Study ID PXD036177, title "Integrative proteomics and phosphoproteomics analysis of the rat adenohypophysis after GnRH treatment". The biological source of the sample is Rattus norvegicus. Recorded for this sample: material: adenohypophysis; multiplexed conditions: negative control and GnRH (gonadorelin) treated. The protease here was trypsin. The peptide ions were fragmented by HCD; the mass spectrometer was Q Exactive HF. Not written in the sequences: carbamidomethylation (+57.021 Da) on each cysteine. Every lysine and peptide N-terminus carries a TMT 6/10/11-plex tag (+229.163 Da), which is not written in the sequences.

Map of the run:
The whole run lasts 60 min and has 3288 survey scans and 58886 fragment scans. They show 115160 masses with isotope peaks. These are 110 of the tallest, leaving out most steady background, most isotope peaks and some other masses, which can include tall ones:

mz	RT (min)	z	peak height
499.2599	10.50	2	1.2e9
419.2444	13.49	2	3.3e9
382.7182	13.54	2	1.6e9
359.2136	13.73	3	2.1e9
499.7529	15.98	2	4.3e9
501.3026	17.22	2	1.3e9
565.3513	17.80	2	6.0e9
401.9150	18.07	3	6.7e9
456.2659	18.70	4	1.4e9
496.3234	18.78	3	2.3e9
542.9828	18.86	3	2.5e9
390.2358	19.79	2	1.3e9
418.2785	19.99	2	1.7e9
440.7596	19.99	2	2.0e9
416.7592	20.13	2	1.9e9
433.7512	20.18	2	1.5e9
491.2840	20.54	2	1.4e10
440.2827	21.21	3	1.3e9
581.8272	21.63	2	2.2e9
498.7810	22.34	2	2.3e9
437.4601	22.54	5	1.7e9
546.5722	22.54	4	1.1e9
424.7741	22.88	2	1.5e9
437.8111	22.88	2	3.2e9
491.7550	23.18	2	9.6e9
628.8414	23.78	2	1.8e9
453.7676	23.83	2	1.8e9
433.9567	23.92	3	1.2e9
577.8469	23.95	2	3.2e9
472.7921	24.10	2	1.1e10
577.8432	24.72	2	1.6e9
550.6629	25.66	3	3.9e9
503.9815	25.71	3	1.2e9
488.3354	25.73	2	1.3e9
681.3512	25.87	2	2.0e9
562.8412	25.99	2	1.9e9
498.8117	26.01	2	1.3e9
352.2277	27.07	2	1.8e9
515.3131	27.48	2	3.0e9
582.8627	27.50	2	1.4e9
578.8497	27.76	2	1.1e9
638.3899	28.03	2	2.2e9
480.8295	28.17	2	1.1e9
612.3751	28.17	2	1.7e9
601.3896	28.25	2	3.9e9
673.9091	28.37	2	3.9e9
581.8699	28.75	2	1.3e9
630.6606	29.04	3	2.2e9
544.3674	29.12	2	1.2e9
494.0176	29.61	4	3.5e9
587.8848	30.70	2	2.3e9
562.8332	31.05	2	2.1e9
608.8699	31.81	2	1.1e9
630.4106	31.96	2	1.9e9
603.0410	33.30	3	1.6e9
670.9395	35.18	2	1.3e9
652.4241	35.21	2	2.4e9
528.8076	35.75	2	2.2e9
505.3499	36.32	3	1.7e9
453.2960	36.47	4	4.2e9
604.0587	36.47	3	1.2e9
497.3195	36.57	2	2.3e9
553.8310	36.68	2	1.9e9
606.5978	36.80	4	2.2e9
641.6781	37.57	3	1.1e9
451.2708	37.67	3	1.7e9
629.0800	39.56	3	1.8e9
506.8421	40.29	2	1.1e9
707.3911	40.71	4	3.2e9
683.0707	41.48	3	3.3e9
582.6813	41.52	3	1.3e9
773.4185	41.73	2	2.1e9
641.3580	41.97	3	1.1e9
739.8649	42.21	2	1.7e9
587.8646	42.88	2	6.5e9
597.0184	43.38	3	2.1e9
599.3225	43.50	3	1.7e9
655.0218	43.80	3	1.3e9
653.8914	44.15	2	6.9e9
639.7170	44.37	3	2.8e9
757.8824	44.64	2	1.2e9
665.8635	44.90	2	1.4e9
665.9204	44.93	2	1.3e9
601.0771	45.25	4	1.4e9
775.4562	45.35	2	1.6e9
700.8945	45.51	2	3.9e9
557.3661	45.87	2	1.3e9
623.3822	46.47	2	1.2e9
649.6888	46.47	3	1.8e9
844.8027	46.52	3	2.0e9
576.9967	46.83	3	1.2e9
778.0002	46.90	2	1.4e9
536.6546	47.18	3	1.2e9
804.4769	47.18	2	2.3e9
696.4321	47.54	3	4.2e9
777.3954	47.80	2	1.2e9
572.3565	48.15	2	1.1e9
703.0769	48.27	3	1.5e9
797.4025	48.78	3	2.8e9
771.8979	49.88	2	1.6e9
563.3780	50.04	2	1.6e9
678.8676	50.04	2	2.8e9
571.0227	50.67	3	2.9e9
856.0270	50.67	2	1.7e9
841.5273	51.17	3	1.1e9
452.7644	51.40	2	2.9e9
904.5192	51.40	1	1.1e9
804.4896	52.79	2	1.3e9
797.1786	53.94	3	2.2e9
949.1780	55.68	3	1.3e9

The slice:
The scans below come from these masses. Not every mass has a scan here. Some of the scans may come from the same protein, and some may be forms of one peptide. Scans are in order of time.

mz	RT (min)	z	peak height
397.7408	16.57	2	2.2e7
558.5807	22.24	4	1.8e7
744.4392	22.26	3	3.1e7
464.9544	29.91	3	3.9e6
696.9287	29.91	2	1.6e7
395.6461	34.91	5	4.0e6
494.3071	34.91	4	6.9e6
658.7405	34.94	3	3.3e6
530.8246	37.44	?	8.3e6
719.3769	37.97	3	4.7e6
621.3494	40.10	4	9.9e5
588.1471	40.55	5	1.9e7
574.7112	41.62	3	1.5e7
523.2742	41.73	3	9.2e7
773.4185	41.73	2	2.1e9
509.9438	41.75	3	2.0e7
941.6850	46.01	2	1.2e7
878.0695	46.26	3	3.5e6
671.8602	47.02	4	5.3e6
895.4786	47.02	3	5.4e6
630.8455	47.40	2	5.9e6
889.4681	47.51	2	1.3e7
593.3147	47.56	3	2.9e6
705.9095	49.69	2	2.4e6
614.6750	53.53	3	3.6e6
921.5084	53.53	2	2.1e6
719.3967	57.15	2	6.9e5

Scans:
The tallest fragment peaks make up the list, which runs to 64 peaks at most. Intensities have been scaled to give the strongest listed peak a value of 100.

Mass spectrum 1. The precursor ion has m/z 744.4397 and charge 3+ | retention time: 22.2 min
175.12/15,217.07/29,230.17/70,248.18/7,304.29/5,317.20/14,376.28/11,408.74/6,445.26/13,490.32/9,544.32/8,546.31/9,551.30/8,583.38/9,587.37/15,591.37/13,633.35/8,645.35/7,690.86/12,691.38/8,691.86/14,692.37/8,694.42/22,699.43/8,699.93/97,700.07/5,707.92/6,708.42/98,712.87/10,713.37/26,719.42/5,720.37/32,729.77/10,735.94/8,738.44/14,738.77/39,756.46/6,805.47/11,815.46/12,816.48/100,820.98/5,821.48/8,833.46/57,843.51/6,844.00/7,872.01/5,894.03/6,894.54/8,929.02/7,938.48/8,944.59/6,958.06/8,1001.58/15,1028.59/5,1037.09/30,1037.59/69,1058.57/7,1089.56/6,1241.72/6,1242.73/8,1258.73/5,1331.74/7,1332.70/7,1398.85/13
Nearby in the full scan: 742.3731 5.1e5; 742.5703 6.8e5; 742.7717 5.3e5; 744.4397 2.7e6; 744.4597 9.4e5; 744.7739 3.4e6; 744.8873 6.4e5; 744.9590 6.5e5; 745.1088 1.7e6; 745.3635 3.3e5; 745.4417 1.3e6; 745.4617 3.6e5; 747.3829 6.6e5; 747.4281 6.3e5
Rank 1: SQTSSIPQKPQTNK (99%)
Source protein: Ubiquitin associated protein 2-like (Ubap2l, A0A8I5ZUK2)
Fragment ions: y1 = 376.28; y2 = 490.32; y3 = 591.37; y4 = 719.42; y5 = 816.48; y5^2+ = 408.74; y6^2+ = 587.37; y8 = 1398.85; y8^2+ = 699.93; y9^2+ = 756.46; y11^2+ = 843.51; y12^2+ = 894.03; y13^2+ = 958.06; b1 = 317.20; b2 = 445.26; b3 = 546.31; b4 = 633.35; b5 = 720.37; b6 = 833.46; b8 = 1058.57; b9^2+ = 708.42; b11^2+ = 820.98; b6-H2O = 815.46; a6 = 805.47; precursor-H2O^3+ = 738.44; precursor-NH3^3+ = 738.77; internal PQK = 583.38; tag ion = 230.17; b11^2+ iso1 = 821.48; y12^2+ iso1 = 894.54

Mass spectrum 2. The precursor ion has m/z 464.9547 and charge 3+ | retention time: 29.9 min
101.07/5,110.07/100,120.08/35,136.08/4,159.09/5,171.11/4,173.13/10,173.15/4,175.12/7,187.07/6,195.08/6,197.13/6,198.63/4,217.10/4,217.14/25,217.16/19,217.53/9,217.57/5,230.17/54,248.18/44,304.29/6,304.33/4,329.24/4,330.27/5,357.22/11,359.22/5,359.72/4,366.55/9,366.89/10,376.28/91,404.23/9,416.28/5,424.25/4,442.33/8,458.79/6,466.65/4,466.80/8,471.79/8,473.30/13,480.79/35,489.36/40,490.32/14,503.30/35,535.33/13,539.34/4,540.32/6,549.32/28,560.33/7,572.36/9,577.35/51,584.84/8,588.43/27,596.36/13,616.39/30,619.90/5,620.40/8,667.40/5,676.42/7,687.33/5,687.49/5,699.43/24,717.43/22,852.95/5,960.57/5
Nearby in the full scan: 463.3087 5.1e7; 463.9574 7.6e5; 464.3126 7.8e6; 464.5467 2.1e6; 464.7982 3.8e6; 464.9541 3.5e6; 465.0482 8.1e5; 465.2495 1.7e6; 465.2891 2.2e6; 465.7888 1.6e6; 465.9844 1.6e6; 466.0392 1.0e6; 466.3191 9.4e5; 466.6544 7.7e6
Rank 1: SSVLTVSNK (99%)
Source protein: Nucleoporin 214 (Nup214, D4ACK1)
Fragment ions: y1 = 376.28; y2 = 490.32; y3 = 577.35; y4 = 676.42; b2 = 404.23; b3 = 503.30; b4 = 616.39; b5 = 717.43; y2-NH3 = 473.30; y3-NH3 = 560.33; b5-H2O = 699.43; tag ion = 230.17

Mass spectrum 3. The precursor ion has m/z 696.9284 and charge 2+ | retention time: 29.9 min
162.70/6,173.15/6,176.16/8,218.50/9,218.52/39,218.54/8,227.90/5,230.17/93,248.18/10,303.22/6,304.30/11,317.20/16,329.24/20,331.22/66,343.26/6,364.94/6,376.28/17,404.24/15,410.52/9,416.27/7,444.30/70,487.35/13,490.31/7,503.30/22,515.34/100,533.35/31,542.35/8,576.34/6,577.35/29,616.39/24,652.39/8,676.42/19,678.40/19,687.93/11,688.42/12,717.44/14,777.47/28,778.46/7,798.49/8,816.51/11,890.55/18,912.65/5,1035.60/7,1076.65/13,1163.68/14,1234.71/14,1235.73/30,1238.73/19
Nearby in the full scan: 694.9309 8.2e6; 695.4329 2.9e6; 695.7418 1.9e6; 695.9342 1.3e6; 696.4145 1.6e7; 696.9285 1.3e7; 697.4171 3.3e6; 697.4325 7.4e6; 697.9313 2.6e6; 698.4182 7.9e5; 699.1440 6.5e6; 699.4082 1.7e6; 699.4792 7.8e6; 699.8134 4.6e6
The same neutral mass as scan 2, at another charge and at about the same time. Shared peaks include that scan's b2, b3, b4, b5, y1, y2, y3 and y4.
Rank 1: SSVLTVSNK (99%)
Source protein: Nucleoporin 214 (Nup214, D4ACK1)
Fragment ions: y1 = 376.28; y2 = 490.31; y3 = 577.35; y4 = 676.42; y5 = 777.47; y6 = 890.55; y8 = 1076.65; b1 = 317.20; b2 = 404.24; b3 = 503.30; b4 = 616.39; b5 = 717.44; b6 = 816.51; b6-H2O = 798.49; precursor-H2O^2+ = 687.93; precursor-NH3^2+ = 688.42; tag ion = 230.17

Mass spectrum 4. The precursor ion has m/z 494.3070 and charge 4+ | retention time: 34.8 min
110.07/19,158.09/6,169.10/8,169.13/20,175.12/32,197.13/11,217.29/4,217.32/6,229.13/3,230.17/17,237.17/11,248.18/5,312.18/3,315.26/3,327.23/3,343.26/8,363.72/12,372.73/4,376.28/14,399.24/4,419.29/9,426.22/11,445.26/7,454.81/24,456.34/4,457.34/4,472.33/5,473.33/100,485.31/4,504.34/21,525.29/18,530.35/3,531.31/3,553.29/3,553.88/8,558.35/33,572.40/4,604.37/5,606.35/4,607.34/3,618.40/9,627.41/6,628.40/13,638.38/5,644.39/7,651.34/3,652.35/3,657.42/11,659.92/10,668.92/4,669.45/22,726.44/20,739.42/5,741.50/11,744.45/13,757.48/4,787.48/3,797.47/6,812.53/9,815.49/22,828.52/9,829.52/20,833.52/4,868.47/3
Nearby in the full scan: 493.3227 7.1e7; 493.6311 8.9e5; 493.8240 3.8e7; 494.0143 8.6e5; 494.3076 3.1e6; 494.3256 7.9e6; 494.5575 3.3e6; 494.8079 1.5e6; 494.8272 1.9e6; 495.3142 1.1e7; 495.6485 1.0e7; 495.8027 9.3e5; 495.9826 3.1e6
Rank 1: KLHAVVETLVNHR (99%)
Source protein: Sorting nexin-1 (Snx1, Q99N27)
Fragment ions: y1 = 175.12; y2 = 312.18; y3 = 426.22; y4 = 525.29; y5 = 638.38; y6 = 739.42; y7 = 868.47; b3^2+ = 419.29; b4^2+ = 454.81; b5^2+ = 504.34; b6^2+ = 553.88; b7^2+ = 618.40; b8^2+ = 668.92; y1-NH3 = 158.09; b8-H2O^2+ = 659.92; immonium H = 110.07; tag ion = 230.17

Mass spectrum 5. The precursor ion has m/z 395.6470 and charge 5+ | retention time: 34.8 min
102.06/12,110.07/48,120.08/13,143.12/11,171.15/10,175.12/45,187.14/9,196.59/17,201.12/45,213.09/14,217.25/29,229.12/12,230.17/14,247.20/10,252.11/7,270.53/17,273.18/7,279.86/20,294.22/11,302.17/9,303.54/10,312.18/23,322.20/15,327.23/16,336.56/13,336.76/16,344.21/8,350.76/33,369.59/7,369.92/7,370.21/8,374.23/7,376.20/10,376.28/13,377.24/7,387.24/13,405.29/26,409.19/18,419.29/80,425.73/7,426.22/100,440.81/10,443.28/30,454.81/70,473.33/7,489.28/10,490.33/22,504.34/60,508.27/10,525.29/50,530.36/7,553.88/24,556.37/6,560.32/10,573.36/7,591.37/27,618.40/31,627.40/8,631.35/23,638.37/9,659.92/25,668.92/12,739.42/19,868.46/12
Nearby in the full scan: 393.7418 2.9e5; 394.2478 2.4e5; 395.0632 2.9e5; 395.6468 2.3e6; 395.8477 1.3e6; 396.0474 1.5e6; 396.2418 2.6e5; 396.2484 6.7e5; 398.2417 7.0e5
Same neutral mass as scan 4, in a different charge state and at about the same time. Recurring here: scan 4's b8^2+, y1, y2, y3, y4, y5, y6 and y7.
Rank 1: KLHAVVETLVNHR (99%)
Source protein: Sorting nexin-1 (Snx1, Q99N27)
Fragment ions: y1 = 175.12; y2 = 312.18; y3 = 426.22; y4 = 525.29; y5 = 638.37; y6 = 739.42; y6^2+ = 370.21; y7 = 868.46; b1^2+ = 294.22; b2^2+ = 350.76; b3^2+ = 419.29; b3^3+ = 279.86; b4^2+ = 454.81; b4^3+ = 303.54; b5^2+ = 504.34; b5^3+ = 336.56; b6^2+ = 553.88; b6^3+ = 369.59; b7^2+ = 618.40; b8^2+ = 668.92; y3-NH3 = 409.19; y4-NH3 = 508.27; y7-H2O^2+ = 425.73; y10-H2O^2+ = 560.32; b8-H2O^2+ = 659.92; internal VE-CO = 201.12; internal VE = 229.12; internal NH = 252.11; immonium E = 102.06; immonium H = 110.07; tag ion = 230.17; b6^3+ iso1 = 369.92

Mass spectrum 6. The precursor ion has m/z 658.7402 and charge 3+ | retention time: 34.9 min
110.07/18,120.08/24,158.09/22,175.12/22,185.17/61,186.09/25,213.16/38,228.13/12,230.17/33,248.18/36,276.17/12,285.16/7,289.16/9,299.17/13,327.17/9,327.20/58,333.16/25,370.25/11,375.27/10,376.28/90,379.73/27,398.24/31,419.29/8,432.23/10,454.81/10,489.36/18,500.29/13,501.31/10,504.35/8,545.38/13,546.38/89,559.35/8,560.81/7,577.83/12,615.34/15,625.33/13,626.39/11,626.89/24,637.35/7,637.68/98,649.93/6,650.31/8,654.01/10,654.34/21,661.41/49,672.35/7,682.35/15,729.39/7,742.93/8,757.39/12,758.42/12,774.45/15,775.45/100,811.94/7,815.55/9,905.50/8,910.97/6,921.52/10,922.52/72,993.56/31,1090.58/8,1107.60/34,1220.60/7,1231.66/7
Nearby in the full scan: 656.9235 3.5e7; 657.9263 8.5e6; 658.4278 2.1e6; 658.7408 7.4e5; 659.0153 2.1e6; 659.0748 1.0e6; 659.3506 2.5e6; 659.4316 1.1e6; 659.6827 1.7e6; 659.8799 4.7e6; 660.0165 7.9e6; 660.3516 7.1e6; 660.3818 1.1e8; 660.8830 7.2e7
The same neutral mass as scan 4, at another charge and at about the same time. Recurring here: that scan's b3^2+, b4^2+, b5^2+ and y1.
Rank 1: KLHAVVETLVNHR (80%); KLHRELWQIHR (10%)
Source protein: Sorting nexin-1 (Snx1, Q99N27), if the peptide is right
Fragment ions for the first candidate: y1 = 175.12; b3^2+ = 419.29; b4^2+ = 454.81; b5^2+ = 504.35; y1-NH3 = 158.09; y10-NH3^2+ = 560.81; immonium H = 110.07; tag ion = 230.17

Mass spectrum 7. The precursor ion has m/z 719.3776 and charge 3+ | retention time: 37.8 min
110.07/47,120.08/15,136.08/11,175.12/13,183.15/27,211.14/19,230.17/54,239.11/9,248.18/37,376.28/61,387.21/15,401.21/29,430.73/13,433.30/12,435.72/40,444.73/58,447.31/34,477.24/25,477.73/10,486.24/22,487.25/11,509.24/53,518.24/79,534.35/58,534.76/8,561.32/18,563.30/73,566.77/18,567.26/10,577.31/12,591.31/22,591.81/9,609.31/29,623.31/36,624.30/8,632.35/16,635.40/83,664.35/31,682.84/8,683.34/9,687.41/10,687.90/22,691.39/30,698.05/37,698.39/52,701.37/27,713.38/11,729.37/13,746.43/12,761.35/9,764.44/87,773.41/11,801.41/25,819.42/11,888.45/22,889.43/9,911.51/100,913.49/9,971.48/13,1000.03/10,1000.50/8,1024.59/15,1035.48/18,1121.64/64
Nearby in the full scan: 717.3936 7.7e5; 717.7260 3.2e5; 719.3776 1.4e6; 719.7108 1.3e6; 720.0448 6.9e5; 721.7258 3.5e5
Rank 1: FADTHSM(ox)PLFETSAK (99%)
Source protein: a variant or close relative of Ras-related protein Rab-1A (Rab1A, Q6NYB7)
Fragment ions: y1 = 376.28; y2 = 447.31; y3 = 534.35; y4 = 635.40; y5 = 764.44; y6 = 911.51; y7 = 1024.59; y8 = 1121.64; y8^2+ = 561.32; b3 = 563.30; b4 = 664.35; b5 = 801.41; b5^2+ = 401.21; b6 = 888.45; b6^2+ = 444.73; b7 = 1035.48; b7^2+ = 518.24; b8^2+ = 566.77; b9^2+ = 623.31; y5-H2O = 746.43; b6-H2O^2+ = 435.72; b7-CH4SO = 971.48; b7-H2O^2+ = 509.24; a5 = 773.41; precursor-CH4SO^3+ = 698.05; internal PL-CO = 183.15; internal PL = 211.14; internal PLFE = 487.25; immonium H = 110.07; immonium F = 120.08; tag ion = 230.17

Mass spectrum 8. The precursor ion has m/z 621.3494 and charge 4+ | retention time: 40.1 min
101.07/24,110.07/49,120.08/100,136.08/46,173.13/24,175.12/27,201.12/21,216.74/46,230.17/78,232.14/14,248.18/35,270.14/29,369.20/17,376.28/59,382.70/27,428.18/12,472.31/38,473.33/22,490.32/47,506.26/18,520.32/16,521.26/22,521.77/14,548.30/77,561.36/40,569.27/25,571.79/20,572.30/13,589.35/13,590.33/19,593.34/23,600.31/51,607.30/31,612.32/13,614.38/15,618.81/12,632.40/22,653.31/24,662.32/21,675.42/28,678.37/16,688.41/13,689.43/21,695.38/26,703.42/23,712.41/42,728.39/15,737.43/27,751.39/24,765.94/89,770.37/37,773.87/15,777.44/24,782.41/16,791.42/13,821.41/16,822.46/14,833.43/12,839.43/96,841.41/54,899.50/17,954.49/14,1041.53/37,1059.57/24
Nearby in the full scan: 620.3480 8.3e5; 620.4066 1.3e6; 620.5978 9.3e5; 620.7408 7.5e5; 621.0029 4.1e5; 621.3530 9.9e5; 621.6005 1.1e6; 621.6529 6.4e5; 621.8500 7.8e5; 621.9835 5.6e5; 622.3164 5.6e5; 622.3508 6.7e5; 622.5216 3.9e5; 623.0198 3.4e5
Rank 1: GGGFFSGLGGKPSQDAANK (99%)
Source protein: Nucleoporin 214 (Nup214, D4ACK1)
Fragment ions: y1 = 376.28; y2 = 490.32; y3 = 561.36; y4 = 632.40; y8 = 1059.57; y10^2+ = 737.43; y11^2+ = 765.94; b4 = 548.30; b5 = 695.38; b6 = 782.41; b7 = 839.43; b11^2+ = 712.41; y2-H2O = 472.31; y8-NH3^2+ = 521.77; b7-H2O = 821.41; internal PSQD = 428.18; immonium Q = 101.07; immonium F = 120.08; tag ion = 230.17

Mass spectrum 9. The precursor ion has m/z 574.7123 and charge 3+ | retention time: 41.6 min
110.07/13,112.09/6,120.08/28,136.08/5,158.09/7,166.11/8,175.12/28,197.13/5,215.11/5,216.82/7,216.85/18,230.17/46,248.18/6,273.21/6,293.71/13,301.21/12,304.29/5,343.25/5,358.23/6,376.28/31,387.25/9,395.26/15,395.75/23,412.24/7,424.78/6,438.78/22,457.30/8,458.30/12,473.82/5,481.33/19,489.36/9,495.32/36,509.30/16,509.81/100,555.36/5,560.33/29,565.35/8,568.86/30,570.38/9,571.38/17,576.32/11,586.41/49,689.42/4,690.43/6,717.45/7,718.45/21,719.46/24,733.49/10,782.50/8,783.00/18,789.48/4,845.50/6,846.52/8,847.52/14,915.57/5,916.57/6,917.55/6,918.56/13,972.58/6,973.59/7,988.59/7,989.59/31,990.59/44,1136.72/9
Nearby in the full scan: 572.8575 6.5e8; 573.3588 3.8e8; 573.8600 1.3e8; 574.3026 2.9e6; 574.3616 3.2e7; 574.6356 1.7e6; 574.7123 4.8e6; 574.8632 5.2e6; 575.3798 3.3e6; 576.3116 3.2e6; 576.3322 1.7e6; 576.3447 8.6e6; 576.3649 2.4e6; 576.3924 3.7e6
Rank 1: KTTSLFPIK (99%)
Source protein: Sorting nexin-1 (Snx1, Q99N27)
Fragment ions: y1 = 376.28; y2 = 489.36; y3 = 586.41; y3^2+ = 293.71; y4 = 733.49; b4^2+ = 438.78; b5^2+ = 495.32; b6 = 1136.72; b6^2+ = 568.86; y6-NH3 = 916.57; y6-H2O^2+ = 458.30; immonium F = 120.08; tag ion = 230.17

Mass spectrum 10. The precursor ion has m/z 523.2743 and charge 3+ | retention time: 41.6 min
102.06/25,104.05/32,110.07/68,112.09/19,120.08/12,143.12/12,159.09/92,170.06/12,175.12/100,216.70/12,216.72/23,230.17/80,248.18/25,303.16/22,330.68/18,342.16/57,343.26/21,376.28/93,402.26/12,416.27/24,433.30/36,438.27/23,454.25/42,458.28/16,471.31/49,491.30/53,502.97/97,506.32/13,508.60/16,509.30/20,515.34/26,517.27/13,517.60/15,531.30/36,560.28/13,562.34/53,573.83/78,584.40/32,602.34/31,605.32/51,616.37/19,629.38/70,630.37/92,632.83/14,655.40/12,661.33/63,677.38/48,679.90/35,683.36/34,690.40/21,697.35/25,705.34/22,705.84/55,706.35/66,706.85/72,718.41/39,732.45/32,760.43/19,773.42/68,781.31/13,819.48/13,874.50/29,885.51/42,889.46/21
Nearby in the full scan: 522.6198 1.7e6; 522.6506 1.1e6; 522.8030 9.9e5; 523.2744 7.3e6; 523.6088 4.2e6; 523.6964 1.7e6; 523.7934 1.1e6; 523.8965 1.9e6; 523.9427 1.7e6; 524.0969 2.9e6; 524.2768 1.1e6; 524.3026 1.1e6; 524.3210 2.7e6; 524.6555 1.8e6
Rank 1: LQIWDTAGQER plus a sodium ion in place of a proton (+21.982 Da), site not determined (30%); LQLWDTAGQER plus a sodium ion in place of a proton (+21.982 Da), site not determined (30%); IQIWDTAGQER with a sodium ion in place of a proton (+21.982 Da); the site is not settled (15%); IQLWDTAGQER with a sodium ion in place of a proton (+21.982 Da) (unlocalised) (15%)
Source protein: Ras-related protein Rab-1A (Rab1A, Q6NYB7) (or a close relative)
Fragment ions for the first candidate: y1 = 175.12; y5 = 560.28; y6 = 661.33; b1 = 343.26; b2 = 471.31; b3 = 584.40; y7-NH3 = 781.31; precursor-H2O^3+ = 517.27; precursor-NH3^3+ = 517.60; immonium E = 102.06; immonium R-NH3 = 112.09; immonium W = 159.09; tag ion = 230.17

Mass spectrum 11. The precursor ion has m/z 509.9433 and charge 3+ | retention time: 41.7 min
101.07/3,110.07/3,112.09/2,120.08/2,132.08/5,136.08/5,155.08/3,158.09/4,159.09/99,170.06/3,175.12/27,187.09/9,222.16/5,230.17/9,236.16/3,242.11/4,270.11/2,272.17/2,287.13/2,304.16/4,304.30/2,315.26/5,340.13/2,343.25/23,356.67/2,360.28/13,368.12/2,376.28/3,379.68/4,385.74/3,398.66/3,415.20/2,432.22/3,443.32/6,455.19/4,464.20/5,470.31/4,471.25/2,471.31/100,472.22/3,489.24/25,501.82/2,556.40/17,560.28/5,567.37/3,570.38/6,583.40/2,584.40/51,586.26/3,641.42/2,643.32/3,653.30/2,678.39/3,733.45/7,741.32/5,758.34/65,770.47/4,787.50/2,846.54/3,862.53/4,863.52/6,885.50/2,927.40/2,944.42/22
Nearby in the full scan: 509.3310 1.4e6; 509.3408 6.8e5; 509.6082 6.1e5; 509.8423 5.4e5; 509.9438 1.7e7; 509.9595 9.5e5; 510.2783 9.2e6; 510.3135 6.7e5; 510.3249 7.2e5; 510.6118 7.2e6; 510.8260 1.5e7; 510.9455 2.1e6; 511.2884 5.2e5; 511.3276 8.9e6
Rank 1: LQIWDT(-h2o)AGQER (30%); LQLWDT(-h2o)AGQER (30%); IQIWDT(-h2o)AGQER (15%); IQLWDT(-h2o)AGQER (15%)
Source protein: Ras-related protein Rab-1A (Rab1A, Q6NYB7) (or a close relative)
Fragment ions for the first candidate: y1 = 175.12; y2 = 304.16; y3 = 432.22; y4 = 489.24; y5 = 560.28; y6 = 643.32; y7 = 758.34; y7^2+ = 379.68; y8 = 944.42; b1 = 343.25; b2 = 471.31; b3 = 584.40; b4 = 770.47; b5 = 885.50; y1-NH3 = 158.09; y2-NH3 = 287.13; y3-NH3 = 415.20; y4-NH3 = 472.22; y7-NH3 = 741.32; y8-NH3 = 927.40; y8-NH3^2+ = 464.20; b3-NH3 = 567.37; a1 = 315.26; a2 = 443.32; a3 = 556.40; internal T(-h2o)A = 155.08; internal DT(-h2o)A = 270.11; immonium Q = 101.07; immonium R-NH3 = 112.09; immonium W = 159.09; tag ion = 230.17

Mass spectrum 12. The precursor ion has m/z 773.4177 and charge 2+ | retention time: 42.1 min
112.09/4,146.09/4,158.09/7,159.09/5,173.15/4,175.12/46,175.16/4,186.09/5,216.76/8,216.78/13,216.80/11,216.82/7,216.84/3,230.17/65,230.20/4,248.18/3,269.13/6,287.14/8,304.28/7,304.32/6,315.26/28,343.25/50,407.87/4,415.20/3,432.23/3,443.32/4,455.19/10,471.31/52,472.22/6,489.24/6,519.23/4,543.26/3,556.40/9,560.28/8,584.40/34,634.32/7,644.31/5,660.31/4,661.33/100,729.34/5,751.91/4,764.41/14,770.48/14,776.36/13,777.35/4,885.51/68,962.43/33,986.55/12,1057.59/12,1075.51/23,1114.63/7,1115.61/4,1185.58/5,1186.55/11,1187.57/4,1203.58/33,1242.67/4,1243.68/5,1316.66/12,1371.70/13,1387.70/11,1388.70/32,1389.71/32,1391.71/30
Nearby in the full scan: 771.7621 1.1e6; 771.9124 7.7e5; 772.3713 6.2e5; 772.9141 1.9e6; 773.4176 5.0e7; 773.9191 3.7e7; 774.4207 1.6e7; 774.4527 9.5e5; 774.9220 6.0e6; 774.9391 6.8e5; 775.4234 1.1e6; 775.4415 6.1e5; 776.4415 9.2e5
Rank 1: LQIWDTAGQER (40%); LQLWDTAGQER (25%); IQIWDTAGQER (15%); IQLWDTAGQER (15%)
Source protein: Ras-related protein Rab-1A (Rab1A, Q6NYB7) (or a close relative)
Fragment ions for the first candidate: y1 = 175.12; y3 = 432.23; y4 = 489.24; y5 = 560.28; y6 = 661.33; y7 = 776.36; y8 = 962.43; y9 = 1075.51; y10 = 1203.58; b1 = 343.25; b2 = 471.31; b3 = 584.40; b4 = 770.48; b5 = 885.51; b6 = 986.55; b7 = 1057.59; b9 = 1242.67; y1-NH3 = 158.09; y2-NH3 = 287.14; y3-NH3 = 415.20; y4-NH3 = 472.22; y5-NH3 = 543.26; y10-NH3 = 1186.55; a1 = 315.26; a2 = 443.32; a3 = 556.40; precursor-H2O^2+ = 764.41; internal GQ = 186.09; immonium R-NH3 = 112.09; immonium W = 159.09; tag ion = 230.17; b9 iso1 = 1243.68

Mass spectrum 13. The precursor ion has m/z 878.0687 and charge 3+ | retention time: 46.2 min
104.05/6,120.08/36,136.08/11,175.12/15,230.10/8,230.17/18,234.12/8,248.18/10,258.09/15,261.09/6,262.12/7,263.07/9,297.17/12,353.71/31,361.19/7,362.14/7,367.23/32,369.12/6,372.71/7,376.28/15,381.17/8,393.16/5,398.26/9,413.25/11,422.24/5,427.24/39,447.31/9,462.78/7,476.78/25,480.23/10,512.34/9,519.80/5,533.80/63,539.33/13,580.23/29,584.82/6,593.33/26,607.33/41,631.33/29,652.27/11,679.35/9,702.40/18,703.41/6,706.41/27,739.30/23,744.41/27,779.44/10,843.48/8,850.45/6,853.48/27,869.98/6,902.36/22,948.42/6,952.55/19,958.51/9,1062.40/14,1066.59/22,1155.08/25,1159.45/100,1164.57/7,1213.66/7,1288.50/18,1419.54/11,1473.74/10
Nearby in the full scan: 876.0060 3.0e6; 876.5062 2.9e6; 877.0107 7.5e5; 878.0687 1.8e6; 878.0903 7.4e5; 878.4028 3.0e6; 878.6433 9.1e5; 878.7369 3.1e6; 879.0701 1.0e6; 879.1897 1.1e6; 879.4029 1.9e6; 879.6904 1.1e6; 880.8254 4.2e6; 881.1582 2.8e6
Rank 1: HPEIFVNFMEPCYSSCTER (99%)
Source protein: Nucleoporin 214 (Nup214, D4ACK1)
Fragment ions: y1 = 175.12; y5 = 652.27; y6 = 739.30; y7 = 902.36; y8 = 1062.40; y9 = 1159.45; y9^2+ = 580.23; y10 = 1288.50; y11 = 1419.54; b1 = 367.23; b3 = 593.33; b3^2+ = 297.17; b4 = 706.41; b4^2+ = 353.71; b5 = 853.48; b5^2+ = 427.24; b6 = 952.55; b6^2+ = 476.78; b7 = 1066.59; b7^2+ = 533.80; b8 = 1213.66; b8^2+ = 607.33; b10 = 1473.74; internal PC-CO = 230.10; internal NF-CO = 234.12; internal PC = 258.09; internal ME = 261.09; internal NF = 262.12; internal FVN = 361.19; internal NFM = 393.16; immonium M = 104.05; immonium F = 120.08; immonium Y = 136.08; tag ion = 230.17

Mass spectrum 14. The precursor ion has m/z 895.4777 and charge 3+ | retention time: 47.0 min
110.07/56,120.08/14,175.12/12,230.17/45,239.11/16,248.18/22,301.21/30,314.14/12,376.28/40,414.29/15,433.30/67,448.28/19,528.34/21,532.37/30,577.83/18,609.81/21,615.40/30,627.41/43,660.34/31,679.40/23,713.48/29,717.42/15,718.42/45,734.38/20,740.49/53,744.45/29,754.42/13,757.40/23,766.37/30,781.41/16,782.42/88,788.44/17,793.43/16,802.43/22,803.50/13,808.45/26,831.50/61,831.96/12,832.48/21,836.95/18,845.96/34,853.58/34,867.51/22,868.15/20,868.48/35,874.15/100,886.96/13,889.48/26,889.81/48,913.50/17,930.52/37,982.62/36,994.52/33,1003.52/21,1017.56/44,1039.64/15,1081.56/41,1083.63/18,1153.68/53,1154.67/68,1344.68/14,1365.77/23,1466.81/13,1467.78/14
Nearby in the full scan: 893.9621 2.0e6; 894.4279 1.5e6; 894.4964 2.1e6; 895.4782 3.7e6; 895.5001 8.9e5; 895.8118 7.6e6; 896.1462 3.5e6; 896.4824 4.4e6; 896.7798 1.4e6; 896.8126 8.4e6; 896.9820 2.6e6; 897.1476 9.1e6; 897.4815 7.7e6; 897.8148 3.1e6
Rank 1: AINVLLEGNPDTHSWEM(ox)VGK (99%)
Source protein: Ubiquitin associated protein 2-like (Ubap2l, A0A8I5ZUK2)
Fragment ions: y1 = 376.28; y2 = 433.30; y3 = 532.37; y4 = 679.40; y5 = 808.45; y6 = 994.52; y7 = 1081.56; y8^2+ = 609.81; y9^2+ = 660.34; y11^2+ = 766.37; b1 = 301.21; b2 = 414.29; b3 = 528.34; b4 = 627.41; b5 = 740.49; b6 = 853.58; b7 = 982.62; b8 = 1039.64; b9 = 1153.68; b11 = 1365.77; b12 = 1466.81; b13^2+ = 802.43; b14^2+ = 845.96; b16^2+ = 1003.52; y4-CH4SO = 615.40; y5-CH4SO = 744.45; y6-CH4SO = 930.52; y7-CH4SO = 1017.56; y11-CH4SO^2+ = 734.38; b13-H2O^2+ = 793.43; b14-H2O^2+ = 836.95; precursor-CH4SO^3+ = 874.15; precursor-H2O^3+ = 889.48; precursor-NH3^3+ = 889.81; internal TH = 239.11; internal PDT = 314.14; immonium H = 110.07; tag ion = 230.17

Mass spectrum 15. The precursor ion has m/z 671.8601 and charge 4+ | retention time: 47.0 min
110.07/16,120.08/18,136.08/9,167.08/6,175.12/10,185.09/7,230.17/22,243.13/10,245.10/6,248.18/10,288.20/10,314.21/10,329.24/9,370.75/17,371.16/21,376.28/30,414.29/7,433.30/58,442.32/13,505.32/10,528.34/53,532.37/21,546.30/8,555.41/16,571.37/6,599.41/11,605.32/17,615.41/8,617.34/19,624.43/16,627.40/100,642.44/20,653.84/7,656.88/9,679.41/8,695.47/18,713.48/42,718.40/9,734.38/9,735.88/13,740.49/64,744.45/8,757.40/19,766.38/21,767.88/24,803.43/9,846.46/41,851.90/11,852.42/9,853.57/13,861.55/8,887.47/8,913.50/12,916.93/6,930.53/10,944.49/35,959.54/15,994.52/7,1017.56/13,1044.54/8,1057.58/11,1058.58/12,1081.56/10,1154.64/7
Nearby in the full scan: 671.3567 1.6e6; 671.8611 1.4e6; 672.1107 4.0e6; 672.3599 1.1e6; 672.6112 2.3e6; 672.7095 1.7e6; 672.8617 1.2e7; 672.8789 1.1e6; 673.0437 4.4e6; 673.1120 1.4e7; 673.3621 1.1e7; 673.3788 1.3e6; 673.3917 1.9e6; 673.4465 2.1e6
Same neutral mass as scan 14, in a different charge state and at about the same time. The peaks in common include scan 14's b6, y1, y2, y3, y4, y6, y7 and y11^2+.
Rank 1: AINVLLEGNPDTHSWEM(ox)VGK (99%)
Source protein: Ubiquitin associated protein 2-like (Ubap2l, A0A8I5ZUK2)
Fragment ions: y1 = 376.28; y2 = 433.30; y3 = 532.37; y4 = 679.41; y6 = 994.52; y7 = 1081.56; y11^2+ = 766.38; y13^2+ = 851.90; b2 = 414.29; b3 = 528.34; b4 = 627.40; b5 = 740.49; b6 = 853.57; y4-CH4SO = 615.41; y5-CH4SO = 744.45; y6-CH4SO = 930.53; y7-CH4SO = 1017.56; y11-CH4SO^2+ = 734.38; immonium H = 110.07; tag ion = 230.17

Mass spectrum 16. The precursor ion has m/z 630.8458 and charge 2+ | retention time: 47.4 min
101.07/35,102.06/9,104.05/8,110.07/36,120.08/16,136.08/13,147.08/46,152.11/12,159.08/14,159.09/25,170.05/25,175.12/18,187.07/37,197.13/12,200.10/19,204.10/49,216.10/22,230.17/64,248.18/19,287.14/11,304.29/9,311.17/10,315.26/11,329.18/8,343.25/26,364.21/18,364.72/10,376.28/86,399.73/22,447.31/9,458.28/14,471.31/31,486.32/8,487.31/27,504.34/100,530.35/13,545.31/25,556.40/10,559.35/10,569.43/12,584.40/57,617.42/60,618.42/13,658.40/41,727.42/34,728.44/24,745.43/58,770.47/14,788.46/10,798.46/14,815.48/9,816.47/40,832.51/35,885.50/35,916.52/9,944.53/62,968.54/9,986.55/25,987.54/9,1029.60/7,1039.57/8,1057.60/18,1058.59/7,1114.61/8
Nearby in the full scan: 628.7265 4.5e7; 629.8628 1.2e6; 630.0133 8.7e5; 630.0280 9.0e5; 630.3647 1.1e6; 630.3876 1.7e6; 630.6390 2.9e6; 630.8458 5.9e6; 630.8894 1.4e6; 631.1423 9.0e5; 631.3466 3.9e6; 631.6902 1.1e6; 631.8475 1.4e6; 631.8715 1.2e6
Rank 1: LQIWDTAGQ (50%); LQLWDTAGQ (25%); IQIWDTAGQ (10%); IQLWDTAGQ (10%)
Source protein: Ras-related protein Rab-1A (Rab1A, Q6NYB7) (or a close relative)
Fragment ions for the first candidate: y1 = 147.08; y2 = 204.10; b1 = 343.25; b2 = 471.31; b3 = 584.40; b4 = 770.47; b5 = 885.50; b6 = 986.55; b7 = 1057.60; b8 = 1114.61; y2-NH3 = 187.07; b6-H2O = 968.54; b7-H2O = 1039.57; a1 = 315.26; a3 = 556.40; a7 = 1029.60; immonium Q = 101.07; immonium W = 159.09; tag ion = 230.17

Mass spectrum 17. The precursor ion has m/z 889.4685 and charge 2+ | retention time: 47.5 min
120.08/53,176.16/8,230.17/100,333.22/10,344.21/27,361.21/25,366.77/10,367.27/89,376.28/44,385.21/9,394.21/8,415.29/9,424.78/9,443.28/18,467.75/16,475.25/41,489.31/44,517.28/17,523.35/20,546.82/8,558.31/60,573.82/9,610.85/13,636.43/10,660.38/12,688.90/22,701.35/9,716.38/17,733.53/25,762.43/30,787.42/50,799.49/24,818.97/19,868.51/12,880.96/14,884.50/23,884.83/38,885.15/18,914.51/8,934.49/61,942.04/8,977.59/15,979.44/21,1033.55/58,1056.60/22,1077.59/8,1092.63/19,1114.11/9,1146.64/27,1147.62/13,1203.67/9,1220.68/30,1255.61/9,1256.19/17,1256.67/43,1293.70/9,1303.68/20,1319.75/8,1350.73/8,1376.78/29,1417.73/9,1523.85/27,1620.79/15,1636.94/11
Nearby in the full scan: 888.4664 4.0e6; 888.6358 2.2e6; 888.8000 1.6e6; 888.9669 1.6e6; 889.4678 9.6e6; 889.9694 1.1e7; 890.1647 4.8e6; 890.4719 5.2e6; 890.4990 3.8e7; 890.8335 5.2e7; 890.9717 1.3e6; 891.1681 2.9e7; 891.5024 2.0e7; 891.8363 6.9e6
Rank 1: MNPEYDYLFK (99%)
Source protein: Ras-related protein Rab-1A (Rab1A, Q6NYB7) (or a close relative)
Fragment ions: y1 = 376.28; y2 = 523.35; y3 = 636.43; y4 = 799.49; y5 = 914.51; y6 = 1077.59; y8 = 1303.68; y9 = 1417.73; b1 = 361.21; b2 = 475.25; b4 = 701.35; b6 = 979.44; a1 = 333.22; precursor-NH3^2+ = 880.96; immonium F = 120.08; tag ion = 230.17

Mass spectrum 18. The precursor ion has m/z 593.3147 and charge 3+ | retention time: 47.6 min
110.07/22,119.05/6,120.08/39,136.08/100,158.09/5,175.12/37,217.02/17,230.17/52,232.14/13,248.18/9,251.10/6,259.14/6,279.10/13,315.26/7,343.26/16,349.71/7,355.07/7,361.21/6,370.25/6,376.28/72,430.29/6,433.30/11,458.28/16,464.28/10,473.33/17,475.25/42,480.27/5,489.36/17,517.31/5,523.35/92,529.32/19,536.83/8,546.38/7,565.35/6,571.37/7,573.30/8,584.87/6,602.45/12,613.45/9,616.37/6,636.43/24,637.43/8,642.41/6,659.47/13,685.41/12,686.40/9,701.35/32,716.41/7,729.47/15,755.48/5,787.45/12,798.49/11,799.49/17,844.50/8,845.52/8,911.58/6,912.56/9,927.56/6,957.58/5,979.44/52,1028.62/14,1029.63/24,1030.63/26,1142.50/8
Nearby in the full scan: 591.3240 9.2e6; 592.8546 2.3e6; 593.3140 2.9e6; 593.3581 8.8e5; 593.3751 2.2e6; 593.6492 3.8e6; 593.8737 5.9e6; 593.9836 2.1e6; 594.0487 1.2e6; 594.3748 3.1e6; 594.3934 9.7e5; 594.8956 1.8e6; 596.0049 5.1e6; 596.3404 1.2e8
Same neutral mass as scan 17, at another charge and at about the same time. Shared peaks include scan 17's b1, b2, b4, b6, y1, y2, y3 and y4.
Rank 1: MNPEYDYLFK (99%)
Source protein: Ras-related protein Rab-1A (Rab1A, Q6NYB7) (or a close relative)
Fragment ions: y1 = 376.28; y2 = 523.35; y3 = 636.43; y4 = 799.49; b1 = 361.21; b2 = 475.25; b4 = 701.35; b6 = 979.44; b7 = 1142.50; internal YD-CO = 251.10; internal YD = 279.10; immonium F = 120.08; immonium Y = 136.08; tag ion = 230.17

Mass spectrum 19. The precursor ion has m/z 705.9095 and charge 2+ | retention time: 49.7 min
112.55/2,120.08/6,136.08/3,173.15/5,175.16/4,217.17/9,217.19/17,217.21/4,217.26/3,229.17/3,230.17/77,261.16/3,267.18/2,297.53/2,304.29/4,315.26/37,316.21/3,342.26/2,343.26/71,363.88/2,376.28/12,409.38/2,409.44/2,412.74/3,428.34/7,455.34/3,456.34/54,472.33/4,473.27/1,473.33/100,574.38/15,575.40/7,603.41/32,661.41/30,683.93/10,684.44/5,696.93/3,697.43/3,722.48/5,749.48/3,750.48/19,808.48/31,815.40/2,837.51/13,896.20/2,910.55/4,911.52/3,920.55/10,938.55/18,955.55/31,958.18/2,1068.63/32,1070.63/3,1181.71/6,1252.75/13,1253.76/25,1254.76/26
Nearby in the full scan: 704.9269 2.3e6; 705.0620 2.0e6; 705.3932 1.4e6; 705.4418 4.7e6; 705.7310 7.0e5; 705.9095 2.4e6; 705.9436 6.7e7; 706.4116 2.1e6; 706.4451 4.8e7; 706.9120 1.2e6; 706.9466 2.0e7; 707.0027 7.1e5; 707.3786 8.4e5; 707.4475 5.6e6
Rank 1: unknown

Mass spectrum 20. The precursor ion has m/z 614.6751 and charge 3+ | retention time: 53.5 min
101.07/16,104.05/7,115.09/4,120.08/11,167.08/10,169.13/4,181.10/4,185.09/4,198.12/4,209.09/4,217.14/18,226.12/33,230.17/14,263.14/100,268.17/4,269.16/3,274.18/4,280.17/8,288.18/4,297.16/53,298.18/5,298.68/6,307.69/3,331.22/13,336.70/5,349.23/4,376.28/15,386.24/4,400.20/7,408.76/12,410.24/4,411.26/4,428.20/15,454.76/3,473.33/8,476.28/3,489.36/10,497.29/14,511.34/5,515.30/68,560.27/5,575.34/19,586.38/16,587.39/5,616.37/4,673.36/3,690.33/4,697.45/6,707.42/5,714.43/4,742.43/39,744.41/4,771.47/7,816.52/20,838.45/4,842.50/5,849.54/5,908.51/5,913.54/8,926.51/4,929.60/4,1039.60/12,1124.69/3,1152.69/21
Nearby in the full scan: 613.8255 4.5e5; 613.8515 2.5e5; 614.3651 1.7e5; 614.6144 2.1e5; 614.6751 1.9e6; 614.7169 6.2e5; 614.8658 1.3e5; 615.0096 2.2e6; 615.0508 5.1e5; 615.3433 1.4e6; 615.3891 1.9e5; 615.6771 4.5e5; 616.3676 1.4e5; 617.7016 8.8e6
Rank 1: TPSVQPSLLPQAMPF (99%)
Source protein: Nucleoporin 214 (Nup214, D4ACK1)
Fragment ions: y2 = 263.14; y6 = 690.33; b1 = 331.22; b3 = 515.30; b5 = 742.43; b8 = 1039.60; b9 = 1152.69; b3-H2O = 497.29; b7-H2O = 908.51; a9 = 1124.69; internal PS-H2O = 167.08; internal PS = 185.09; internal QP-CO = 198.12; internal QP = 226.12; internal PSL-H2O = 280.17; internal PQA = 297.16; internal PSL = 298.18; internal LPQA = 410.24; internal PSLL = 411.26; internal PQAM = 428.20; immonium Q = 101.07; immonium M = 104.05; immonium F = 120.08; tag ion = 230.17

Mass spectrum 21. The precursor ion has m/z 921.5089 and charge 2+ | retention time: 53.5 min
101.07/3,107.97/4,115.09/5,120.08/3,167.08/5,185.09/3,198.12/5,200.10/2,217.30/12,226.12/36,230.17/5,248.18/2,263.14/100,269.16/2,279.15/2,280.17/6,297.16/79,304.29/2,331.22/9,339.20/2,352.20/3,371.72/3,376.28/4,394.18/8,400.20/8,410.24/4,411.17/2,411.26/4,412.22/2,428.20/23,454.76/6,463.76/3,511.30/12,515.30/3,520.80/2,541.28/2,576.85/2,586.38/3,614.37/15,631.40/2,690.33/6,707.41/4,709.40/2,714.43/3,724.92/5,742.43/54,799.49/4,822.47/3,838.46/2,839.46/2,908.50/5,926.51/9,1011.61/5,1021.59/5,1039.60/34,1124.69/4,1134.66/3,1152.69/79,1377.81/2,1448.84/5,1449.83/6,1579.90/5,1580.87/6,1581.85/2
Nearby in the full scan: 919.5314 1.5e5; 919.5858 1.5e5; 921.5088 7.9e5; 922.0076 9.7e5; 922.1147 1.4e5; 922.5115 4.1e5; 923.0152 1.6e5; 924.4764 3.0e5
The same neutral mass as scan 20, in a different charge state and at about the same time. The peaks in common include that scan's b1, b3, b5, b8, b9, y2 and y6.
Rank 1: TPSVQPSLLPQAMPF (99%)
Source protein: Nucleoporin 214 (Nup214, D4ACK1)
Fragment ions: y2 = 263.14; y3 = 394.18; y6 = 690.33; b1 = 331.22; b3 = 515.30; b4 = 614.37; b5 = 742.43; b7 = 926.51; b8 = 1039.60; b9 = 1152.69; b12 = 1448.84; b7-H2O = 908.50; b8-H2O = 1021.59; a4 = 586.38; a5 = 714.43; a8 = 1011.61; a9 = 1124.69; internal PS-H2O = 167.08; internal PS = 185.09; internal QP-CO = 198.12; internal QA = 200.10; internal QP = 226.12; internal PQA = 297.16; internal LPQ = 339.20; internal LPQA = 410.24; internal PSLL = 411.26; internal PSVQ = 412.22; internal PQAM = 428.20; immonium Q = 101.07; immonium F = 120.08; tag ion = 230.17; b12 iso1 = 1449.83

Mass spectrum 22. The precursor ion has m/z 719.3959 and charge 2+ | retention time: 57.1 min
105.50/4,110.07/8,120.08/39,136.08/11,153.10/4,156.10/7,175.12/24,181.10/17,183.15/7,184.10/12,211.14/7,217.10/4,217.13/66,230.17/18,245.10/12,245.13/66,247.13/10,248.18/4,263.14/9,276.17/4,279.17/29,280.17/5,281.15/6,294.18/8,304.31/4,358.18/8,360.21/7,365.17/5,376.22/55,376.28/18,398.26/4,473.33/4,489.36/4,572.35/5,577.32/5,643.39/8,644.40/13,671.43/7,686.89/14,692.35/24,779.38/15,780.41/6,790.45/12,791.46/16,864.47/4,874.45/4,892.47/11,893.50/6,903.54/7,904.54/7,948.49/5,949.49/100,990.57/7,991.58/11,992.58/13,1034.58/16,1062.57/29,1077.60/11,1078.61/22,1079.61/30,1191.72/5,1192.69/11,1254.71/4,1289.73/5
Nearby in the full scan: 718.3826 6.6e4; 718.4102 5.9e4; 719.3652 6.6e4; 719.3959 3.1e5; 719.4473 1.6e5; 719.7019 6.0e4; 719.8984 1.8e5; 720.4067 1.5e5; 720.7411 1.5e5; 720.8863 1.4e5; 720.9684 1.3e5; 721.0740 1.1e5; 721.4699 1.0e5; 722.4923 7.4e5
Rank 1: EFADSLGIPFL (99%)
Source protein: Ras-related protein Rab-1A (Rab1A, Q6NYB7)
Fragment ions: y2 = 279.17; y3 = 376.22; b3 = 577.32; b4 = 692.35; b5 = 779.38; b6 = 892.47; b7 = 949.49; b8 = 1062.57; b6-H2O = 874.45; a6 = 864.47; a8 = 1034.58; immonium F = 120.08; tag ion = 230.17

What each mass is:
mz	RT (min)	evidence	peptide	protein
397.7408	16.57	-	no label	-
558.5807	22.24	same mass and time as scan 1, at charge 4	SQTSSIPQKPQTNK	Ubap2l
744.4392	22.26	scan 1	SQTSSIPQKPQTNK	Ubap2l
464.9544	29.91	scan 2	SSVLTVSNK	Nup214
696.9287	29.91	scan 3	SSVLTVSNK	Nup214
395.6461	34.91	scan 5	KLHAVVETLVNHR	Snx1
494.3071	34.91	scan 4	KLHAVVETLVNHR	Snx1
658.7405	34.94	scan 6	KLHAVVETLVNHR (uncertain)	Snx1, if the peptide is right
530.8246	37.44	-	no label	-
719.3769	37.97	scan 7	FADTHSM(ox)PLFETSAK	a variant or close relative of Rab1A
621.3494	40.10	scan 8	GGGFFSGLGGKPSQDAANK	Nup214
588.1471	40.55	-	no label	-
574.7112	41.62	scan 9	KTTSLFPIK	Snx1
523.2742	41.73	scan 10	LQIWDTAGQER and a sodium ion in place of a proton (+21.982 Da), position not fixed by the fragments (I or L uncertain)	Rab1A (or a close relative)
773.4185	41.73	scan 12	LQIWDTAGQER (I or L uncertain)	Rab1A (or a close relative)
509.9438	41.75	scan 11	LQIWDT(-h2o)AGQER (I or L uncertain)	Rab1A (or a close relative)
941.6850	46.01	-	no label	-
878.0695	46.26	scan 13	HPEIFVNFMEPCYSSCTER	Nup214
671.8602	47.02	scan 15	AINVLLEGNPDTHSWEM(ox)VGK	Ubap2l
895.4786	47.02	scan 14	AINVLLEGNPDTHSWEM(ox)VGK	Ubap2l
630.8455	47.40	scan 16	LQIWDTAGQ (I or L uncertain)	Rab1A (or a close relative)
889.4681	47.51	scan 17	MNPEYDYLFK	Rab1A (or a close relative)
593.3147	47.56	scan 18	MNPEYDYLFK	Rab1A (or a close relative)
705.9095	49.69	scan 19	no label	-
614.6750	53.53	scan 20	TPSVQPSLLPQAMPF	Nup214
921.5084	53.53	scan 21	TPSVQPSLLPQAMPF	Nup214
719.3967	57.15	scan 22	EFADSLGIPFL	Rab1A

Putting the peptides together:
- Scans 1, 14 and 15: 2 peptides of Ubiquitin associated protein 2-like (Ubap2l, A0A8I5ZUK2). These scans cover residues 82-101 and 1099-1112 of its 1123 residues.
- Scans 2, 3, 8, 13, 20 and 21: 4 peptides of Nucleoporin 214 (Nup214, D4ACK1). These scans cover residues 39-47, 283-301, 1090-1104 and 1936-1954 of its 2143 residues.
- Scans 4, 5 and 9: 2 peptides of Sorting nexin-1 (Snx1, Q99N27). These scans cover residues 61-69 and 325-337 of its 522 residues. Scan 6 may belong here too.
- Scans 7, 10, 11, 12, 16, 17, 18 and 22: 5 peptides of Ras-related protein Rab-1A (Rab1A, Q6NYB7) or of its close relatives.